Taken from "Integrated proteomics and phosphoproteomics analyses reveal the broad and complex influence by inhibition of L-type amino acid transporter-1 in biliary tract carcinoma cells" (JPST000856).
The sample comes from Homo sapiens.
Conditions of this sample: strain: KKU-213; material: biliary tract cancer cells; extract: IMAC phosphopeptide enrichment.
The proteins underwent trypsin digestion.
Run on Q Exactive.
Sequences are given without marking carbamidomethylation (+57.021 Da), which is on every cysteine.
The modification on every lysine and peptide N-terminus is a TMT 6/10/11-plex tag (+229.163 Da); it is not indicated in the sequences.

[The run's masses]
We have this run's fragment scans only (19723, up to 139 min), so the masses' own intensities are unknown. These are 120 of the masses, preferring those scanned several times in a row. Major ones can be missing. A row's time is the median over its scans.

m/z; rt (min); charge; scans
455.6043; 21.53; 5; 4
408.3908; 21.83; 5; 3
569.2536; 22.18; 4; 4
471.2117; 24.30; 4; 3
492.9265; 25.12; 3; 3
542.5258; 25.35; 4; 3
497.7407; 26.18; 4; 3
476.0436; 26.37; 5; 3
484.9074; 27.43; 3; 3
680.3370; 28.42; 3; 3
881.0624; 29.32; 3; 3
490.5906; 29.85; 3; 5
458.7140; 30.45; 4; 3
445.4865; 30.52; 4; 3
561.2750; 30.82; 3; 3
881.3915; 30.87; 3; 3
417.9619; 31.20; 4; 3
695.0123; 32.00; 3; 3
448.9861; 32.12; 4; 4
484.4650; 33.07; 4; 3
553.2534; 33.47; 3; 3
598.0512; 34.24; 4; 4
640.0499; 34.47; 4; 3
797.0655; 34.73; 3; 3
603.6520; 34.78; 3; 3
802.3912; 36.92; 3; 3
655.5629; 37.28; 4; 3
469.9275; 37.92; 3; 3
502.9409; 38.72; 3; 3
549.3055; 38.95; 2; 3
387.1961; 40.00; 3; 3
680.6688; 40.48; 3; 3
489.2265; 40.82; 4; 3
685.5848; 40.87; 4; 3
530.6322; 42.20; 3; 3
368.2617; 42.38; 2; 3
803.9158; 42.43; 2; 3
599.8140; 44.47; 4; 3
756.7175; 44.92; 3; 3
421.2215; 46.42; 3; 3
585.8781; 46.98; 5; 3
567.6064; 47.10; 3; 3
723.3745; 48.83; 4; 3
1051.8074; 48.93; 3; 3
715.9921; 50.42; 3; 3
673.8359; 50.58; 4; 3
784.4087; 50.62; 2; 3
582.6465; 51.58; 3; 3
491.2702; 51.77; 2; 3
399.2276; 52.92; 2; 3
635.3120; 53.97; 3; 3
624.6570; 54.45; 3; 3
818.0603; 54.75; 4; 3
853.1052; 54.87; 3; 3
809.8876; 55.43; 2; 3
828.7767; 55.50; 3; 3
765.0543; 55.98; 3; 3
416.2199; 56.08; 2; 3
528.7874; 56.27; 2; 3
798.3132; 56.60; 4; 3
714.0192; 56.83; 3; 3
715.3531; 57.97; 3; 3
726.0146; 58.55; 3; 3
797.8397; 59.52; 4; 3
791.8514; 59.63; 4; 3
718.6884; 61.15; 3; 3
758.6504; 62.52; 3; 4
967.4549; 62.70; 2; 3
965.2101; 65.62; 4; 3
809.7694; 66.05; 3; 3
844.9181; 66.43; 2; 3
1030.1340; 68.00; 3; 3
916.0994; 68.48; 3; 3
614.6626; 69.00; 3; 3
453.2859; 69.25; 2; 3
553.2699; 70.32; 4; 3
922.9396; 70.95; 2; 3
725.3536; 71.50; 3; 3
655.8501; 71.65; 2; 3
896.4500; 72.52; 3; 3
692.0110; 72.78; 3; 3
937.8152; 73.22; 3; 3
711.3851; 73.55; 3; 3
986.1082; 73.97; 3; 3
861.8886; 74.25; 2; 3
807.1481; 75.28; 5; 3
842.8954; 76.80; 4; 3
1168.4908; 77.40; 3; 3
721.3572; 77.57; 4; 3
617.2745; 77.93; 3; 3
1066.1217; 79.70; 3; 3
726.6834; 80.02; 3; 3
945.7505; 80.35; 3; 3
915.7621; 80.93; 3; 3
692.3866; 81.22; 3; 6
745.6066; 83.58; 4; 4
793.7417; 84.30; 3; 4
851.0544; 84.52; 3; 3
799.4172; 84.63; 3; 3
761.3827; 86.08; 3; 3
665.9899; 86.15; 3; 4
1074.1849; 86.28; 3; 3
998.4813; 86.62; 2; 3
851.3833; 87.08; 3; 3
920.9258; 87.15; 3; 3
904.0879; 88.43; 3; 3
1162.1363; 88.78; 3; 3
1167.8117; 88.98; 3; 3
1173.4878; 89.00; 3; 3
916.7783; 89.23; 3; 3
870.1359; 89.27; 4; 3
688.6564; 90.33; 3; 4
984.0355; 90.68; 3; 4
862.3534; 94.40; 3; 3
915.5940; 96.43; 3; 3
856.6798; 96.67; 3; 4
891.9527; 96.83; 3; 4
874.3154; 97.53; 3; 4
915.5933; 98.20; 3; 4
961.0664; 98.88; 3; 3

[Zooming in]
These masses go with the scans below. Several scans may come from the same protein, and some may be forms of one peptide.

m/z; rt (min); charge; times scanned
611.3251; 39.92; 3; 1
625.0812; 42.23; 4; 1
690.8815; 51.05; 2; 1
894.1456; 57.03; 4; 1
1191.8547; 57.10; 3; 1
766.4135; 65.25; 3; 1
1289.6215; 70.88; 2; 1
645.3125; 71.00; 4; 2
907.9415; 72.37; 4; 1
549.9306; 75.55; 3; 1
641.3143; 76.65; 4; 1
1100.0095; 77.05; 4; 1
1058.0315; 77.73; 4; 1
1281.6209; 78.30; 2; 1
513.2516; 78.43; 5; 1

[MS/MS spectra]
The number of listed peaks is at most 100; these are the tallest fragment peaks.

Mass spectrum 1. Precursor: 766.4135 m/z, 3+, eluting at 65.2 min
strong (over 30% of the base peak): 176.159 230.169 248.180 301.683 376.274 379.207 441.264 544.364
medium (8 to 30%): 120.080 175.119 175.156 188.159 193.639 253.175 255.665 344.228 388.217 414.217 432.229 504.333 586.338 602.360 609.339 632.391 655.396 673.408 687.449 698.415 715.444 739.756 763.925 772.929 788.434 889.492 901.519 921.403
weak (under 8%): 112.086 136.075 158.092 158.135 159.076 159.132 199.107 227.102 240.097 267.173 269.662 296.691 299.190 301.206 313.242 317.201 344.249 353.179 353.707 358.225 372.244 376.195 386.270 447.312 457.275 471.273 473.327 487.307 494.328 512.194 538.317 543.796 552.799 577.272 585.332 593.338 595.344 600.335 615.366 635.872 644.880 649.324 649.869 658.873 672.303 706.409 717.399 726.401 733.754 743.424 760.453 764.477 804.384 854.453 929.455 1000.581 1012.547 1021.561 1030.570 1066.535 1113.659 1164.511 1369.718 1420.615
Peak identities:
376.27 y1
447.31 y2
544.36 y3
673.41 y4
788.43 y5
901.52 y6
1000.58 y7
1113.66 y8
764.48 y10^2+
512.19 b2
649.32 b7^2+
655.40 y4-18
414.22 b2-98
672.30 b4-98
543.80 b6-98^2+
600.34 b7-98^2+
649.87 b8-98^2+
706.41 b9-98^2+
763.93 b10-98^2+
733.75 parent-98^3+
230.17 whole tag
Candidate: S[Phospho]DEEGKLVIDEPAK
Posterior probability: 99%
From: Hepatoma-derived growth factor (HDGF, P51858)

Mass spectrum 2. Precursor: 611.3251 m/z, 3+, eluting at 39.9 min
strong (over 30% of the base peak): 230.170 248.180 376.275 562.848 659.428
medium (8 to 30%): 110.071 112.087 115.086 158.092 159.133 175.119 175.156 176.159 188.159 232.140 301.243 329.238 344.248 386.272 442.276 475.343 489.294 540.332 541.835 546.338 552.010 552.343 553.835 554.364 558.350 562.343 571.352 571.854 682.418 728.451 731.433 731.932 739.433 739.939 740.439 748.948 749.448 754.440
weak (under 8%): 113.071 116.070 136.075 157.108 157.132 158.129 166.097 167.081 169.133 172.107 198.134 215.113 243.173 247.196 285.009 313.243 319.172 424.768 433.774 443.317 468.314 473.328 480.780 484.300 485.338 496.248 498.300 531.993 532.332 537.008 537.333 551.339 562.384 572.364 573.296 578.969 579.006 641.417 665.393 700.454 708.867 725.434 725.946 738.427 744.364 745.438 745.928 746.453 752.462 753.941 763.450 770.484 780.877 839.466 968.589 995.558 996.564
Peak identities:
376.28 y1
475.34 y2
659.43 y4
329.24 b1
485.34 b2
243.17 b2^2+
641.42 y4-18
728.45 y5-98
468.31 b2-17
554.36 b3-98
752.46 b5-98
301.24 a1
112.09 R-17 immonium
230.17 whole tag
Candidate: VRS[Phospho]PTRS[Phospho]PSVK
Posterior probability: 70%
Other possibilities: VRSPT[Phospho]RS[Phospho]PSVK - 25%
From: Histone-lysine N-methyltransferase 2A (KMT2A, Q03164)

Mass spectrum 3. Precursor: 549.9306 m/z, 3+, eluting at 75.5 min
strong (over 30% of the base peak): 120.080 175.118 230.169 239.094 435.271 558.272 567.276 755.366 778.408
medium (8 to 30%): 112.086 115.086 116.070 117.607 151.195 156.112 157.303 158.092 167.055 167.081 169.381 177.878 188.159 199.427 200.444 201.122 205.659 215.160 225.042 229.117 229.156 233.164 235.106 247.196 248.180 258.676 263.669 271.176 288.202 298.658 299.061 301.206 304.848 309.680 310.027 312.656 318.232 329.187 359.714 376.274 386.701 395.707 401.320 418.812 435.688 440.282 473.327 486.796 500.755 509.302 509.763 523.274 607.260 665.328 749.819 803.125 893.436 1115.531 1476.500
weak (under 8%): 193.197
Peak identities:
175.12 y1
288.20 y2
435.27 y3
665.33 y5
778.41 y6
893.44 y7
301.21 b1
229.16 b2^2+
312.66 b3^2+
435.69 b5^2+
607.26 b8^2+
158.09 y1-17
271.18 y2-17
440.28 b2-17
263.67 b3-98^2+
329.19 b4-98^2+
386.70 b5-98^2+
500.76 b7-98^2+
1115.53 b8-98
558.27 b8-98^2+
201.12 int(DI-28)
229.12 int(DI)
112.09 R-17 immonium
120.08 F immonium
230.17 whole tag
Candidate: ARS[Phospho]MDIDDFIR
Posterior probability: 99%
From: Dimethyladenosine transferase (DIMT1, Q9UNQ2)

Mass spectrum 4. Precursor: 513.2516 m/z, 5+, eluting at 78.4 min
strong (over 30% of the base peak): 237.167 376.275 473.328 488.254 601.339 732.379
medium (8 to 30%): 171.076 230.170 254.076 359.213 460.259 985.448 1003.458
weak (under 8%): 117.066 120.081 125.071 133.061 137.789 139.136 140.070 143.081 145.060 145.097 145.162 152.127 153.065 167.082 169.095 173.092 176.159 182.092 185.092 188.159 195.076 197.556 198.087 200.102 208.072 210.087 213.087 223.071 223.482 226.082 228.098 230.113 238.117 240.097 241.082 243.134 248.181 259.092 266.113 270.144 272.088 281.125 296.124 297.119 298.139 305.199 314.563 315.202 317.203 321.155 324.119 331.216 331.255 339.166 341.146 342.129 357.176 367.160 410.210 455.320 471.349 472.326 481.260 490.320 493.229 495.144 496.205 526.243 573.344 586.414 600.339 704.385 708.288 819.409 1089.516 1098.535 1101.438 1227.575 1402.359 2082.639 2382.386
Peak identities:
376.28 y1
473.33 y2
237.17 y2^2+
586.41 y3
359.21 b1
488.25 b2
601.34 b3
732.38 b4
819.41 b5
1101.44 b7
455.32 y2-18
1003.46 b7-98
331.22 a1
460.26 a2
573.34 a3
704.39 a4
117.07 int(GS-28)
145.06 int(GS)
145.10 int(TA-28)
173.09 int(TA)
230.11 int(TAG)
241.08 int(EE-18)
243.13 int(EL)
259.09 int(EE)
230.17 whole tag
Candidate: EELMSS[Phospho]DLEETAGSTSIPK
Posterior probability: 80%
Other possibilities: EELMSSDLEETAGS[Phospho]TSIPK - 5%
From: Nucleolar protein 56 (NOP56, O00567)

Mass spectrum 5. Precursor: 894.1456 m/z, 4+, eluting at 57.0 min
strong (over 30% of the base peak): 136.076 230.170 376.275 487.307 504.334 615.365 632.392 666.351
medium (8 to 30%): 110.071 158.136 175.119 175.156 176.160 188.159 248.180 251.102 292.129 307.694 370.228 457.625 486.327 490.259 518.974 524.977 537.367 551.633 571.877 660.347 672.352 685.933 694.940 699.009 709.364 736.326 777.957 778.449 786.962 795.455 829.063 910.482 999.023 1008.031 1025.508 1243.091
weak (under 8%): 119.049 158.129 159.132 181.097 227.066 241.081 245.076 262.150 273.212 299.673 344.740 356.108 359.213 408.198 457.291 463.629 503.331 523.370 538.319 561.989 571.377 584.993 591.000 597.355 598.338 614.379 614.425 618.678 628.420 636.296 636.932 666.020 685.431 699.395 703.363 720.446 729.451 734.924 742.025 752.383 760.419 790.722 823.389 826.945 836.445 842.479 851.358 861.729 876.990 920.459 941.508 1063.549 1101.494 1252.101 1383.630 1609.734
Peak identities:
376.28 y1
504.33 y2
632.39 y3
795.46 y4
910.48 y5
1025.51 y6
359.21 b1
537.37 b3^2+
734.92 b6^2+
486.33 y2-18
487.31 y2-17
614.38 y3-18
615.37 y3-17
571.88 b4-98^2+
628.42 b5-98^2+
685.93 b6-98^2+
826.95 b8-98^2+
136.08 Y immonium
230.17 whole tag
Candidate: EKKS[Phospho]LDS[Phospho]DES[Phospho]EDEEDDYQQK
Posterior probability: 98%
From: 28 kDa heat- and acid-stable phosphoprotein (PDAP1, Q13442)

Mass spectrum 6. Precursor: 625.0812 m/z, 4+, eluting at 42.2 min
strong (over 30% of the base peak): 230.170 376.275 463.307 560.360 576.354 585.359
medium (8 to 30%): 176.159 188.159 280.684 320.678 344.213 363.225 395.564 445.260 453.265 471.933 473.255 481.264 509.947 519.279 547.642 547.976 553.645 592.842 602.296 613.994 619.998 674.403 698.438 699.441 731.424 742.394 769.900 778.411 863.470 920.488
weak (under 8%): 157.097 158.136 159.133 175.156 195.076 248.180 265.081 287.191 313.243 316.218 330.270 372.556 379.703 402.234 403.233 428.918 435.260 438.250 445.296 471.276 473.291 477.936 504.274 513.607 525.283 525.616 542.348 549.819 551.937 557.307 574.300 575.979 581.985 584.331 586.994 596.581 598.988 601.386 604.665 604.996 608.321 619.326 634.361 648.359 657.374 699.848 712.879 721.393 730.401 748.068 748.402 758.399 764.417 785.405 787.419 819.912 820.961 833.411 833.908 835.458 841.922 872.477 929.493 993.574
Peak identities:
376.28 y1
463.31 y2
560.36 y3
280.68 y3^2+
674.40 y4
731.42 y5
344.21 b1
473.26 b2
602.30 b3
758.40 b4
379.70 b4^2+
372.56 b5^3+
551.94 b9^3+
445.30 y2-18
542.35 y3-18
657.37 y4-17
549.82 b5-17^2+
592.84 b6-98^2+
721.39 b8-98^2+
778.41 b9-98^2+
863.47 b11-98^2+
920.49 b12-98^2+
316.22 a1
445.26 a2
574.30 a3
730.40 a4
230.17 whole tag
Candidate: NEERKS[Phospho]QENLGNPSK
Posterior probability: 99%
From: Protein FAM234A (FAM234A, Q9H0X4)

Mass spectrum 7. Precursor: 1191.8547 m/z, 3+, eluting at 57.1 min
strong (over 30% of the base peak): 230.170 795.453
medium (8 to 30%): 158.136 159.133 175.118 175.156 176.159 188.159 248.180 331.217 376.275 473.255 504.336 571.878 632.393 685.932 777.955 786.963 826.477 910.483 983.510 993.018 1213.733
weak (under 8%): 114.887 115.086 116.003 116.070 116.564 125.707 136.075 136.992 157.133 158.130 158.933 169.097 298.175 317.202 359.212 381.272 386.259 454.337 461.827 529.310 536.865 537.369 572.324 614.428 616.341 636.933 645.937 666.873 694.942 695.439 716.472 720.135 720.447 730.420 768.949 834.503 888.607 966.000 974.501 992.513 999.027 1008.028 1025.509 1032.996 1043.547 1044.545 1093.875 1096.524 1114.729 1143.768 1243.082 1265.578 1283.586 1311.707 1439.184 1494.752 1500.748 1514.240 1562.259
Same neutral mass as scan 5, in a different charge state and at about the same time. Recurring here: scan 5's b1, b3^2+, y1, y2, y3, y4, y5 and y6.
Peak identities:
376.28 y1
504.34 y2
632.39 y3
795.45 y4
910.48 y5
1025.51 y6
1283.59 y8
359.21 b1
716.47 b2
537.37 b3^2+
1265.58 y8-18
571.88 b4-98^2+
685.93 b6-98^2+
331.22 a1
136.08 Y immonium
230.17 whole tag
Candidate: EKKS[Phospho]LDS[Phospho]DES[Phospho]EDEEDDYQQK
Posterior probability: 90%
From: 28 kDa heat- and acid-stable phosphoprotein (PDAP1, Q13442)

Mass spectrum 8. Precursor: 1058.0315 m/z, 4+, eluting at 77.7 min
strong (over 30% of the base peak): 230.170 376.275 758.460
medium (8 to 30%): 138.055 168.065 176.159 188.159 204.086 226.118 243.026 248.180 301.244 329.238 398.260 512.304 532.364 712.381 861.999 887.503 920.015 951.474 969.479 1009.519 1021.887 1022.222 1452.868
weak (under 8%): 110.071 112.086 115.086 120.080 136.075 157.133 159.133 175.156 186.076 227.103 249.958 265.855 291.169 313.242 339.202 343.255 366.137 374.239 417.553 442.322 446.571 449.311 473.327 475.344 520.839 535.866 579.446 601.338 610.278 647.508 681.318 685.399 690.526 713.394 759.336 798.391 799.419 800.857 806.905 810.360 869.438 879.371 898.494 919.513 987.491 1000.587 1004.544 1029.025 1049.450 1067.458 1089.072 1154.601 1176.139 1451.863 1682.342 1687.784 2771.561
Peak identities:
376.28 y1
475.34 y2
532.36 y3
758.46 y5
887.50 y6
1000.59 y7
1451.86 y11
862.00 y13^2+
919.51 y14^2+
1176.14 y19^2+
1021.89 y23^3+
329.24 b1
610.28 b3
681.32 b4
810.36 b5
398.26 b2-98
512.30 b3-98
712.38 b5-98
799.42 b6-98
879.37 b6-18
1067.46 b8-98
301.24 a1
339.20 int(PQI)
112.09 R-17 immonium
230.17 whole tag
920.02 y14^2+ 13C
1022.22 y23^3+ 13C
1452.87 y11 13C
Candidate: VS[Phospho]NAESST[Phospho]PKEEPSSIEDRDPQILLEPEGVK isolated at M+1
Posterior probability: 50%
Other possibilities: VS[Phospho]NAESS[Phospho]TPKEEPSSIEDRDPQILLEPEGVK isolated at M+1 - 20%; VS[Phospho]NAESSTPKEEPS[Phospho]SIEDRDPQILLEPEGVK isolated at M+1 - 10%; VS[Phospho]NAESSTPKEEPSS[Phospho]IEDRDPQILLEPEGVK isolated at M+1 - 10%
From: Fibroblast growth factor receptor substrate 2 (FRS2, Q8WU20)

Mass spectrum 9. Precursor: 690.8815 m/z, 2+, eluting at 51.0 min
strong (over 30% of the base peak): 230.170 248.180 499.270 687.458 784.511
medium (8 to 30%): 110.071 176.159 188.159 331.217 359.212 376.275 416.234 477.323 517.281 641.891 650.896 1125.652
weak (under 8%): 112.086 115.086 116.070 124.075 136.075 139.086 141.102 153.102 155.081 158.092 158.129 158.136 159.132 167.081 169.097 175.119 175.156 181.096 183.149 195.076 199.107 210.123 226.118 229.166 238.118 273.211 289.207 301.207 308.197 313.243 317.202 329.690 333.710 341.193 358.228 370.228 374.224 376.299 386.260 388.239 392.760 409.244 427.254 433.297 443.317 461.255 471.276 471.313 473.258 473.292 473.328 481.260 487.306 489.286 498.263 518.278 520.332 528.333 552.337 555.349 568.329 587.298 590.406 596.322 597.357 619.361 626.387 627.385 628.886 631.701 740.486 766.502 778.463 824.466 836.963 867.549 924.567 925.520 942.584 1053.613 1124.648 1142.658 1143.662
Peak identities:
376.28 y1
477.32 y2
590.41 y3
687.46 y4
784.51 y5
392.76 y5^2+
359.21 b1
416.23 b2
766.50 y5-18
867.55 y6-98
924.57 y7-98
499.27 b3-98
596.32 b4-98
331.22 a1
388.24 a2
641.89 parent-98^2+
308.20 int(PPL)
409.24 int(PPLT)
230.17 whole tag
Candidate: EGT[Phospho]PPLTK
Posterior probability: 99%
From: Histone-lysine N-methyltransferase 2A (KMT2A, Q03164)

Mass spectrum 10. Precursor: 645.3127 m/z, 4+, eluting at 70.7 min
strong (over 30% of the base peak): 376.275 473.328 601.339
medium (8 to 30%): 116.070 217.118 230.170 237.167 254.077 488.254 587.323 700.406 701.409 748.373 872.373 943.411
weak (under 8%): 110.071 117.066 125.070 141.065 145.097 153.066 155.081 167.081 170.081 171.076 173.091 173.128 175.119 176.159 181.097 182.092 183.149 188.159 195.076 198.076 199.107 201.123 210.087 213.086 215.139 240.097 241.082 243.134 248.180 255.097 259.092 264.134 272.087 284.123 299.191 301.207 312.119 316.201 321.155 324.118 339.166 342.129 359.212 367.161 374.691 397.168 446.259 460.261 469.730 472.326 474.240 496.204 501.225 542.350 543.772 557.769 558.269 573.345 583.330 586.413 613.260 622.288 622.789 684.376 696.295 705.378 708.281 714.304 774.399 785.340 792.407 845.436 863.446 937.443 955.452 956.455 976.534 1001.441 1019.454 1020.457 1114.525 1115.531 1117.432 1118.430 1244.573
Peak identities:
376.28 y1
473.33 y2
237.17 y2^2+
586.41 y3
359.21 b1
488.25 b2
601.34 b3
748.37 b4
1117.43 b7
583.33 b3-18
684.38 b4-64
1019.45 b7-98
460.26 a2
573.35 a3
230.17 whole tag
1020.46 b7-98 13C
1118.43 b7 13C
Candidate: EELM[Oxidation]S[Phospho]SDLEETAGSTSIPK
Posterior probability: 35%
Other possibilities: EELM[Oxidation]SS[Phospho]DLEETAGSTSIPK - 30%; EELM[Oxidation]SSDLEETAGS[Phospho]TSIPK - 5%; EELM[Oxidation]SSDLEETAGST[Phospho]SIPK - 5%
From: Nucleolar protein 56 (NOP56, O00567), if the peptide is right

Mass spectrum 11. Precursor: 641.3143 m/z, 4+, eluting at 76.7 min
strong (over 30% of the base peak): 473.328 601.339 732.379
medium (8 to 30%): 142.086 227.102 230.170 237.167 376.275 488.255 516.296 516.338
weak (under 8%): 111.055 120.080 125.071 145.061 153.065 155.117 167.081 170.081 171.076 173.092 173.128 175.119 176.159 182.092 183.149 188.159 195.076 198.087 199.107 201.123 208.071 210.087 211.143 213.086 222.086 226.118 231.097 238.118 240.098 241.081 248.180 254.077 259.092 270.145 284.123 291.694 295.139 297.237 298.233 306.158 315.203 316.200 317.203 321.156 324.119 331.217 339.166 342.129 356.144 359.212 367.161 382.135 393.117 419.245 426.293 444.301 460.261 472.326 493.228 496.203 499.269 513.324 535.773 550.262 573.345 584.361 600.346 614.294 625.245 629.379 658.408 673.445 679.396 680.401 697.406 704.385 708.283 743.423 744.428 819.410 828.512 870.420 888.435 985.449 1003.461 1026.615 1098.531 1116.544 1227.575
Peak identities:
376.28 y1
473.33 y2
237.17 y2^2+
673.45 y4
359.21 b1
488.26 b2
601.34 b3
732.38 b4
819.41 b5
888.44 b6-98
1003.46 b7-98
1116.54 b8-98
331.22 a1
460.26 a2
573.35 a3
704.39 a4
145.06 int(GS)
173.09 int(TA)
173.13 int(SI-28)
183.15 int(IP-28)
201.12 int(SI)
211.14 int(IP)
213.09 int(ET-18)
231.10 int(ET)
241.08 int(EE-18)
259.09 int(EE)
230.17 whole tag
Candidate: EELMSS[Phospho]DLEETAGSTSIPK
Posterior probability: 60%
Other possibilities: EELMSSDLEETAGS[Phospho]TSIPK - 10%; EELMSSDLEET[Phospho]AGSTSIPK - 10%; EELMSSDLEETAGST[Phospho]SIPK - 10%
From: Nucleolar protein 56 (NOP56, O00567)

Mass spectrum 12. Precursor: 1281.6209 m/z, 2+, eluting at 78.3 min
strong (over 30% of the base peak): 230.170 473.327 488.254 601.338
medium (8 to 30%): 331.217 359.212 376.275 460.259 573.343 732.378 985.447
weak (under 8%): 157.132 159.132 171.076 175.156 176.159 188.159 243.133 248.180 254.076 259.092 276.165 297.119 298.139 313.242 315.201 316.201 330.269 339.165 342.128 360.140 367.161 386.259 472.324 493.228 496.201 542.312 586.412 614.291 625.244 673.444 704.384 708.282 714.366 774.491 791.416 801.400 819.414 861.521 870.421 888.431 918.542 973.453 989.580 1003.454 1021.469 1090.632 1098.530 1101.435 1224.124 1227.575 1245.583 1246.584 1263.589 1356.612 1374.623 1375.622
Peak identities:
376.28 y1
473.33 y2
586.41 y3
673.44 y4
774.49 y5
861.52 y6
918.54 y7
989.58 y8
1090.63 y9
359.21 b1
488.25 b2
601.34 b3
732.38 b4
819.41 b5
1101.44 b7
714.37 b4-18
801.40 b5-18
888.43 b6-98
1003.45 b7-98
1245.58 b9-98
1374.62 b10-98
331.22 a1
460.26 a2
573.34 a3
704.38 a4
791.42 a5
243.13 int(EL)
259.09 int(EE)
342.13 int(EET-18)
360.14 int(EET)
230.17 whole tag
1246.58 b9-98 13C
1375.62 b10-98 13C
Candidate: EELMSS[Phospho]DLEETAGSTSIPK
Posterior probability: 80%
Other possibilities: EELMSSDLEET[Phospho]AGSTSIPK - 15%
From: Nucleolar protein 56 (NOP56, O00567)

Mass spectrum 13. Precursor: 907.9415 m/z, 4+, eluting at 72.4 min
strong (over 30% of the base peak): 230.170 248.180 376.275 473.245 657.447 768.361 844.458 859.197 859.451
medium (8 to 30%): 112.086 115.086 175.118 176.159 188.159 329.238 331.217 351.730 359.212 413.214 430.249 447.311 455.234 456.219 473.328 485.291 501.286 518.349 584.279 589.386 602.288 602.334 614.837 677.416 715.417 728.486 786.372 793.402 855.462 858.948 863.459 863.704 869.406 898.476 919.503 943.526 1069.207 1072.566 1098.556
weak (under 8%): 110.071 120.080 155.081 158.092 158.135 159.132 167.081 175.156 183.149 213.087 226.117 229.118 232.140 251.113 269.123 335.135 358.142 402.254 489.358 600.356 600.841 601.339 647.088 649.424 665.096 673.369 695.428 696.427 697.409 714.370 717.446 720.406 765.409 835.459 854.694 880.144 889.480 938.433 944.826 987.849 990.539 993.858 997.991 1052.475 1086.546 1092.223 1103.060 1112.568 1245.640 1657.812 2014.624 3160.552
Peak identities:
175.12 y1
232.14 y2
473.25 y5
602.29 y6
786.37 y8
359.21 b1
430.25 b2
501.29 b3
602.33 b4
715.42 b5
844.46 b6
943.53 b7
1072.57 b8
614.84 b9^2+
898.48 b14^2+
158.09 y1-17
455.23 y5-18
456.22 y5-17
584.28 y6-18
768.36 y8-18
869.41 y9-98
697.41 b5-18
331.22 a1
402.25 a2
358.14 int(PME)
112.09 R-17 immonium
230.17 whole tag
Candidate: EAATLEVERPLPMEVEKNS[Phospho]T[Phospho]PSEPGSGR
Posterior probability: 60%
Other possibilities: EAATLEVERPLPMEVEKNS[Phospho]TPS[Phospho]EPGSGR - 30%; EAATLEVERPLPMEVEKNST[Phospho]PS[Phospho]EPGSGR - 5%
From: Hepatoma-derived growth factor (HDGF, P51858)

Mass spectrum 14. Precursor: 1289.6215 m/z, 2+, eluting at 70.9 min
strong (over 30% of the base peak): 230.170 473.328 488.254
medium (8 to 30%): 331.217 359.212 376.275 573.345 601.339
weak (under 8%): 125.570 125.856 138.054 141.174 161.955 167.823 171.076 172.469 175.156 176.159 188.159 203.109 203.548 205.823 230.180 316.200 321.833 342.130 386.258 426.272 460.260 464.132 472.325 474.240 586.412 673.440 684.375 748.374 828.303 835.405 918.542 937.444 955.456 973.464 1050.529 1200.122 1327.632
Peak identities:
376.28 y1
473.33 y2
586.41 y3
673.44 y4
918.54 y7
359.21 b1
488.25 b2
601.34 b3
748.37 b4
835.41 b5
684.38 b4-64
331.22 a1
460.26 a2
573.35 a3
230.17 whole tag
Candidate: EELM[Oxidation]SS[Phospho]DLEETAGSTSIPK
Posterior probability: 60%
Other possibilities: EELM[Oxidation]SSDLEET[Phospho]AGSTSIPK - 35%
From: Nucleolar protein 56 (NOP56, O00567)

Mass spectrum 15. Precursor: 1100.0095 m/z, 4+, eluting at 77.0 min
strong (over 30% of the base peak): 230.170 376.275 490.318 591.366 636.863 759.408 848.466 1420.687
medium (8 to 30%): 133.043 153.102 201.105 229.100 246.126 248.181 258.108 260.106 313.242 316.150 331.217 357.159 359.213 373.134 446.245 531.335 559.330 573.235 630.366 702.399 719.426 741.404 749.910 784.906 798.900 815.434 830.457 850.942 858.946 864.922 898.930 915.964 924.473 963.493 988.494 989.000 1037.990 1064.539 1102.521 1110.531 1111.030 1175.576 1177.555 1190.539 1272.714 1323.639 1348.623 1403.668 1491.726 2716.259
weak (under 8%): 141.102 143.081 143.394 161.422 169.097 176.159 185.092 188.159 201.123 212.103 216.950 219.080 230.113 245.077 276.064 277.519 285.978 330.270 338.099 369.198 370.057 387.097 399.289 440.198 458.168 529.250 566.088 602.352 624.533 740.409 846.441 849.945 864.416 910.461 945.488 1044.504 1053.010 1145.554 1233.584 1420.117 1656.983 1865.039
Peak identities:
376.28 y1
490.32 y2
591.37 y3
719.43 y4
848.47 y5
963.49 y6
1064.54 y7
1323.64 y9
1420.69 y10
1491.73 y11
359.21 b1
446.25 b2
559.33 b3
630.37 b4
759.41 b5
846.44 b6
602.35 b7^2+
798.90 b10^2+
864.42 b11^2+
702.40 y4-17
830.46 y5-18
945.49 y6-18
1175.58 y8-17
1403.67 y10-17
741.40 b5-18
1272.71 b8-98
636.86 b8-98^2+
749.91 b10-98^2+
815.43 b11-98^2+
858.95 b12-98^2+
898.93 b12-18^2+
924.47 b13-98^2+
988.49 b14-98^2+
1053.01 b15-98^2+
1110.53 b16-98^2+
1190.54 b17-98^2+
331.22 a1
531.34 a3
141.10 int(AP-28)
169.10 int(AP)
201.11 int(PM-28)
201.12 int(SI)
212.10 int(QT-18)
219.08 int(MS)
229.10 int(PM)
230.11 int(QT)
245.08 int(ED)
258.11 int(QE)
260.11 int(MQ)
276.06 int(DC)
316.15 int(ISD)
357.16 int(PMQ)
373.13 int(QED)
573.24 int(PMQTD)
133.04 C(cam) immonium
230.17 whole tag
864.92 b11^2+ 13C
1111.03 b16-98^2+ 13C
Candidate: ESIAESKS[Phospho]PEMSMQEDCISDIAPMQTDEQTNK
Posterior probability: 99%
From: Protein O-GlcNAcase (OGA, O60502)

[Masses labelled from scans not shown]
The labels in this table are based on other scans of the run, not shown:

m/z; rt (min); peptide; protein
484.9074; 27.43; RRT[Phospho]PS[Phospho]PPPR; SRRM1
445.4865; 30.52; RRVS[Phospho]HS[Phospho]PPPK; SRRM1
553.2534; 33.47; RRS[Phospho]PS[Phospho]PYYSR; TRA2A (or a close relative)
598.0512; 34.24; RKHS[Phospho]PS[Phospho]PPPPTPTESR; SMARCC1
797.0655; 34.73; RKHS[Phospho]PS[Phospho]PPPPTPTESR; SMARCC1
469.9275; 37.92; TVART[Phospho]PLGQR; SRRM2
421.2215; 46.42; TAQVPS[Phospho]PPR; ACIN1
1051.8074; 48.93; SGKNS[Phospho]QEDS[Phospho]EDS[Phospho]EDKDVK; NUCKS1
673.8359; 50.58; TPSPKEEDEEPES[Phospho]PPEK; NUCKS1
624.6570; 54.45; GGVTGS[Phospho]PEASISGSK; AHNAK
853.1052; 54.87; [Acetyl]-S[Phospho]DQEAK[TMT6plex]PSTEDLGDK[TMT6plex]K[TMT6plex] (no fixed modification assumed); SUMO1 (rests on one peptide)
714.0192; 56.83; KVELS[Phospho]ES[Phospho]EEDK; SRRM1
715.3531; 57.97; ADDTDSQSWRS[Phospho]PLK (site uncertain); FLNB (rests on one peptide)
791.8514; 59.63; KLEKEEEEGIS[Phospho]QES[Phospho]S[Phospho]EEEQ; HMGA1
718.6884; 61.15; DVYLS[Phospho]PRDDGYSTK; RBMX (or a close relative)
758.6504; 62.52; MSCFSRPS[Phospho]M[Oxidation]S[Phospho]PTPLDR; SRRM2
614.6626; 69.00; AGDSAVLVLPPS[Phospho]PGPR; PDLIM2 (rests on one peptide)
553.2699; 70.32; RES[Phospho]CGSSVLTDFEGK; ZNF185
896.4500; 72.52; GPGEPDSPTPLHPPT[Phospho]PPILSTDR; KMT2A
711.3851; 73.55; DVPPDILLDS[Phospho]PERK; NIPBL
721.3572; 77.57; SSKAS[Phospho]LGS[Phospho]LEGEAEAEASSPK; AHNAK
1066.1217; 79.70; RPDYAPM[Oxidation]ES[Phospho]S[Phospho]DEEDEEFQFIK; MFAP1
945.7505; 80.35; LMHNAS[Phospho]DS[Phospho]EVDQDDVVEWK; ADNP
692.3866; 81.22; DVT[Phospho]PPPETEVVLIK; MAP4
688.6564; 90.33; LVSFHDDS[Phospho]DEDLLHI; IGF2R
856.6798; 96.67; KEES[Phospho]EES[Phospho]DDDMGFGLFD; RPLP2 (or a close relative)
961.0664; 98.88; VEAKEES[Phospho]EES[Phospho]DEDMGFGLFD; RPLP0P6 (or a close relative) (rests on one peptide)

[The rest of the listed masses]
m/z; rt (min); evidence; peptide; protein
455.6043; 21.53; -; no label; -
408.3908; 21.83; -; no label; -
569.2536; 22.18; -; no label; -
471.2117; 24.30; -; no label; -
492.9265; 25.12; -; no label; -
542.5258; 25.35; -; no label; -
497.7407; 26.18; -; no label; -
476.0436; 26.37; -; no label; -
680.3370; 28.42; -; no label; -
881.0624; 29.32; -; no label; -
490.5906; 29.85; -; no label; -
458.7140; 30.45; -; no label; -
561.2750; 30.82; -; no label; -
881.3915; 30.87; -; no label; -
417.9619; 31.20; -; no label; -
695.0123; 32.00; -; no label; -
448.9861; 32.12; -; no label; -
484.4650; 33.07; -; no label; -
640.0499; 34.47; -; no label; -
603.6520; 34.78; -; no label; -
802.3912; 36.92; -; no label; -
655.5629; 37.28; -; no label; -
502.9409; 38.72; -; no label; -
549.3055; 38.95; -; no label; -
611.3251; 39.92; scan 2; VRS[Phospho]PTRS[Phospho]PSVK (site uncertain); KMT2A
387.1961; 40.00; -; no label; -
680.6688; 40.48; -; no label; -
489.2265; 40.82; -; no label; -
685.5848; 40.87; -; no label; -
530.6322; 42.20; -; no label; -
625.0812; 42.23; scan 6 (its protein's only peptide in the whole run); NEERKS[Phospho]QENLGNPSK; FAM234A (rests on one peptide)
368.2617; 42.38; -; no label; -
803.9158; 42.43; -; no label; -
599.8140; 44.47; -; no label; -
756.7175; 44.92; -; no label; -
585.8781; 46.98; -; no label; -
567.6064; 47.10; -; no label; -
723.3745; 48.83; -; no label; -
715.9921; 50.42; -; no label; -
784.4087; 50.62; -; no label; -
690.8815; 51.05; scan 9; EGT[Phospho]PPLTK; KMT2A
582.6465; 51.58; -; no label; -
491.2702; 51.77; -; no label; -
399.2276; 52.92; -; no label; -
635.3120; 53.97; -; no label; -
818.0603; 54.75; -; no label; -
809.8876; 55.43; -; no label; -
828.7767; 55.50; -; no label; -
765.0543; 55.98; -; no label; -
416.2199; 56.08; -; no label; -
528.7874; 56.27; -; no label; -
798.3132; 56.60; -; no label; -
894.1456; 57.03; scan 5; EKKS[Phospho]LDS[Phospho]DES[Phospho]EDEEDDYQQK; PDAP1
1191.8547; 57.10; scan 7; EKKS[Phospho]LDS[Phospho]DES[Phospho]EDEEDDYQQK; PDAP1
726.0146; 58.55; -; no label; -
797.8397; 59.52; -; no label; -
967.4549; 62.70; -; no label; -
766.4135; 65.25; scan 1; S[Phospho]DEEGKLVIDEPAK; HDGF
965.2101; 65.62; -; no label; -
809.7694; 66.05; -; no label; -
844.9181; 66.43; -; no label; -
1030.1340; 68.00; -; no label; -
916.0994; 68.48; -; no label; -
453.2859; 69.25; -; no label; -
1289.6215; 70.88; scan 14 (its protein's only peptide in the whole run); EELM[Oxidation]SS[Phospho]DLEETAGSTSIPK (site uncertain); NOP56 (rests on one peptide)
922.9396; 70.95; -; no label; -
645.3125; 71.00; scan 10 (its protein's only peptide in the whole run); EELM[Oxidation]S[Phospho]SDLEETAGSTSIPK (only a guess); NOP56, if the peptide is right (rests on one peptide)
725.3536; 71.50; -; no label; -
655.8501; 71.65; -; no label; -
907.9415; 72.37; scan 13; EAATLEVERPLPMEVEKNS[Phospho]T[Phospho]PSEPGSGR (site uncertain); HDGF
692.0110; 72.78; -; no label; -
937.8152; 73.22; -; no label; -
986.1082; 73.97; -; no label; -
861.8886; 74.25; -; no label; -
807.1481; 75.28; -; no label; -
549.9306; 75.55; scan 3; ARS[Phospho]MDIDDFIR; DIMT1
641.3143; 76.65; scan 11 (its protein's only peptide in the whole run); EELMSS[Phospho]DLEETAGSTSIPK (site uncertain); NOP56 (rests on one peptide)
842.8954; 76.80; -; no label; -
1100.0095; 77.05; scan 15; ESIAESKS[Phospho]PEMSMQEDCISDIAPMQTDEQTNK; OGA
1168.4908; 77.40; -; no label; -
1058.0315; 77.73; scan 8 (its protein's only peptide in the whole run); VS[Phospho]NAESST[Phospho]PKEEPSSIEDRDPQILLEPEGVK isolated at M+1 (site uncertain); FRS2 (rests on one peptide)
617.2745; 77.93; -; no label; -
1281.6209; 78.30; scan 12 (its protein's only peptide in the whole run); EELMSS[Phospho]DLEETAGSTSIPK (site uncertain); NOP56 (rests on one peptide)
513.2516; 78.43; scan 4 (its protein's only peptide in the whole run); EELMSS[Phospho]DLEETAGSTSIPK (site uncertain); NOP56 (rests on one peptide)
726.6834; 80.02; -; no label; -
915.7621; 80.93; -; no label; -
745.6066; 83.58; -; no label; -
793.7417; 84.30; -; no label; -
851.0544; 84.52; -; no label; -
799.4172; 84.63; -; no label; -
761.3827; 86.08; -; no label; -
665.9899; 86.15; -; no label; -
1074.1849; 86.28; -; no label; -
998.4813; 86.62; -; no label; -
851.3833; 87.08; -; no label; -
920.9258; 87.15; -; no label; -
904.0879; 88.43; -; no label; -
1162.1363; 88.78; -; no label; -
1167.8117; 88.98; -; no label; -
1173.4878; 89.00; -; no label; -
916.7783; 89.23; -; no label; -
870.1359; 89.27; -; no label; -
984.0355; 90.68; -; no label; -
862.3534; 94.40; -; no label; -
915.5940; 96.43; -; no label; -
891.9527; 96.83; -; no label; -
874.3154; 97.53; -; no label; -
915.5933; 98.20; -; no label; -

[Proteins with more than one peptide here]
- Scans 1 and 13: 2 peptides of Hepatoma-derived growth factor (HDGF, P51858). These scans cover residues 133-146 and 181-208 of its 240 residues.
- Scans 2 and 9: 2 peptides of Histone-lysine N-methyltransferase 2A (KMT2A, Q03164). These scans cover residues 159-169 and 335-342 of its 3969 residues.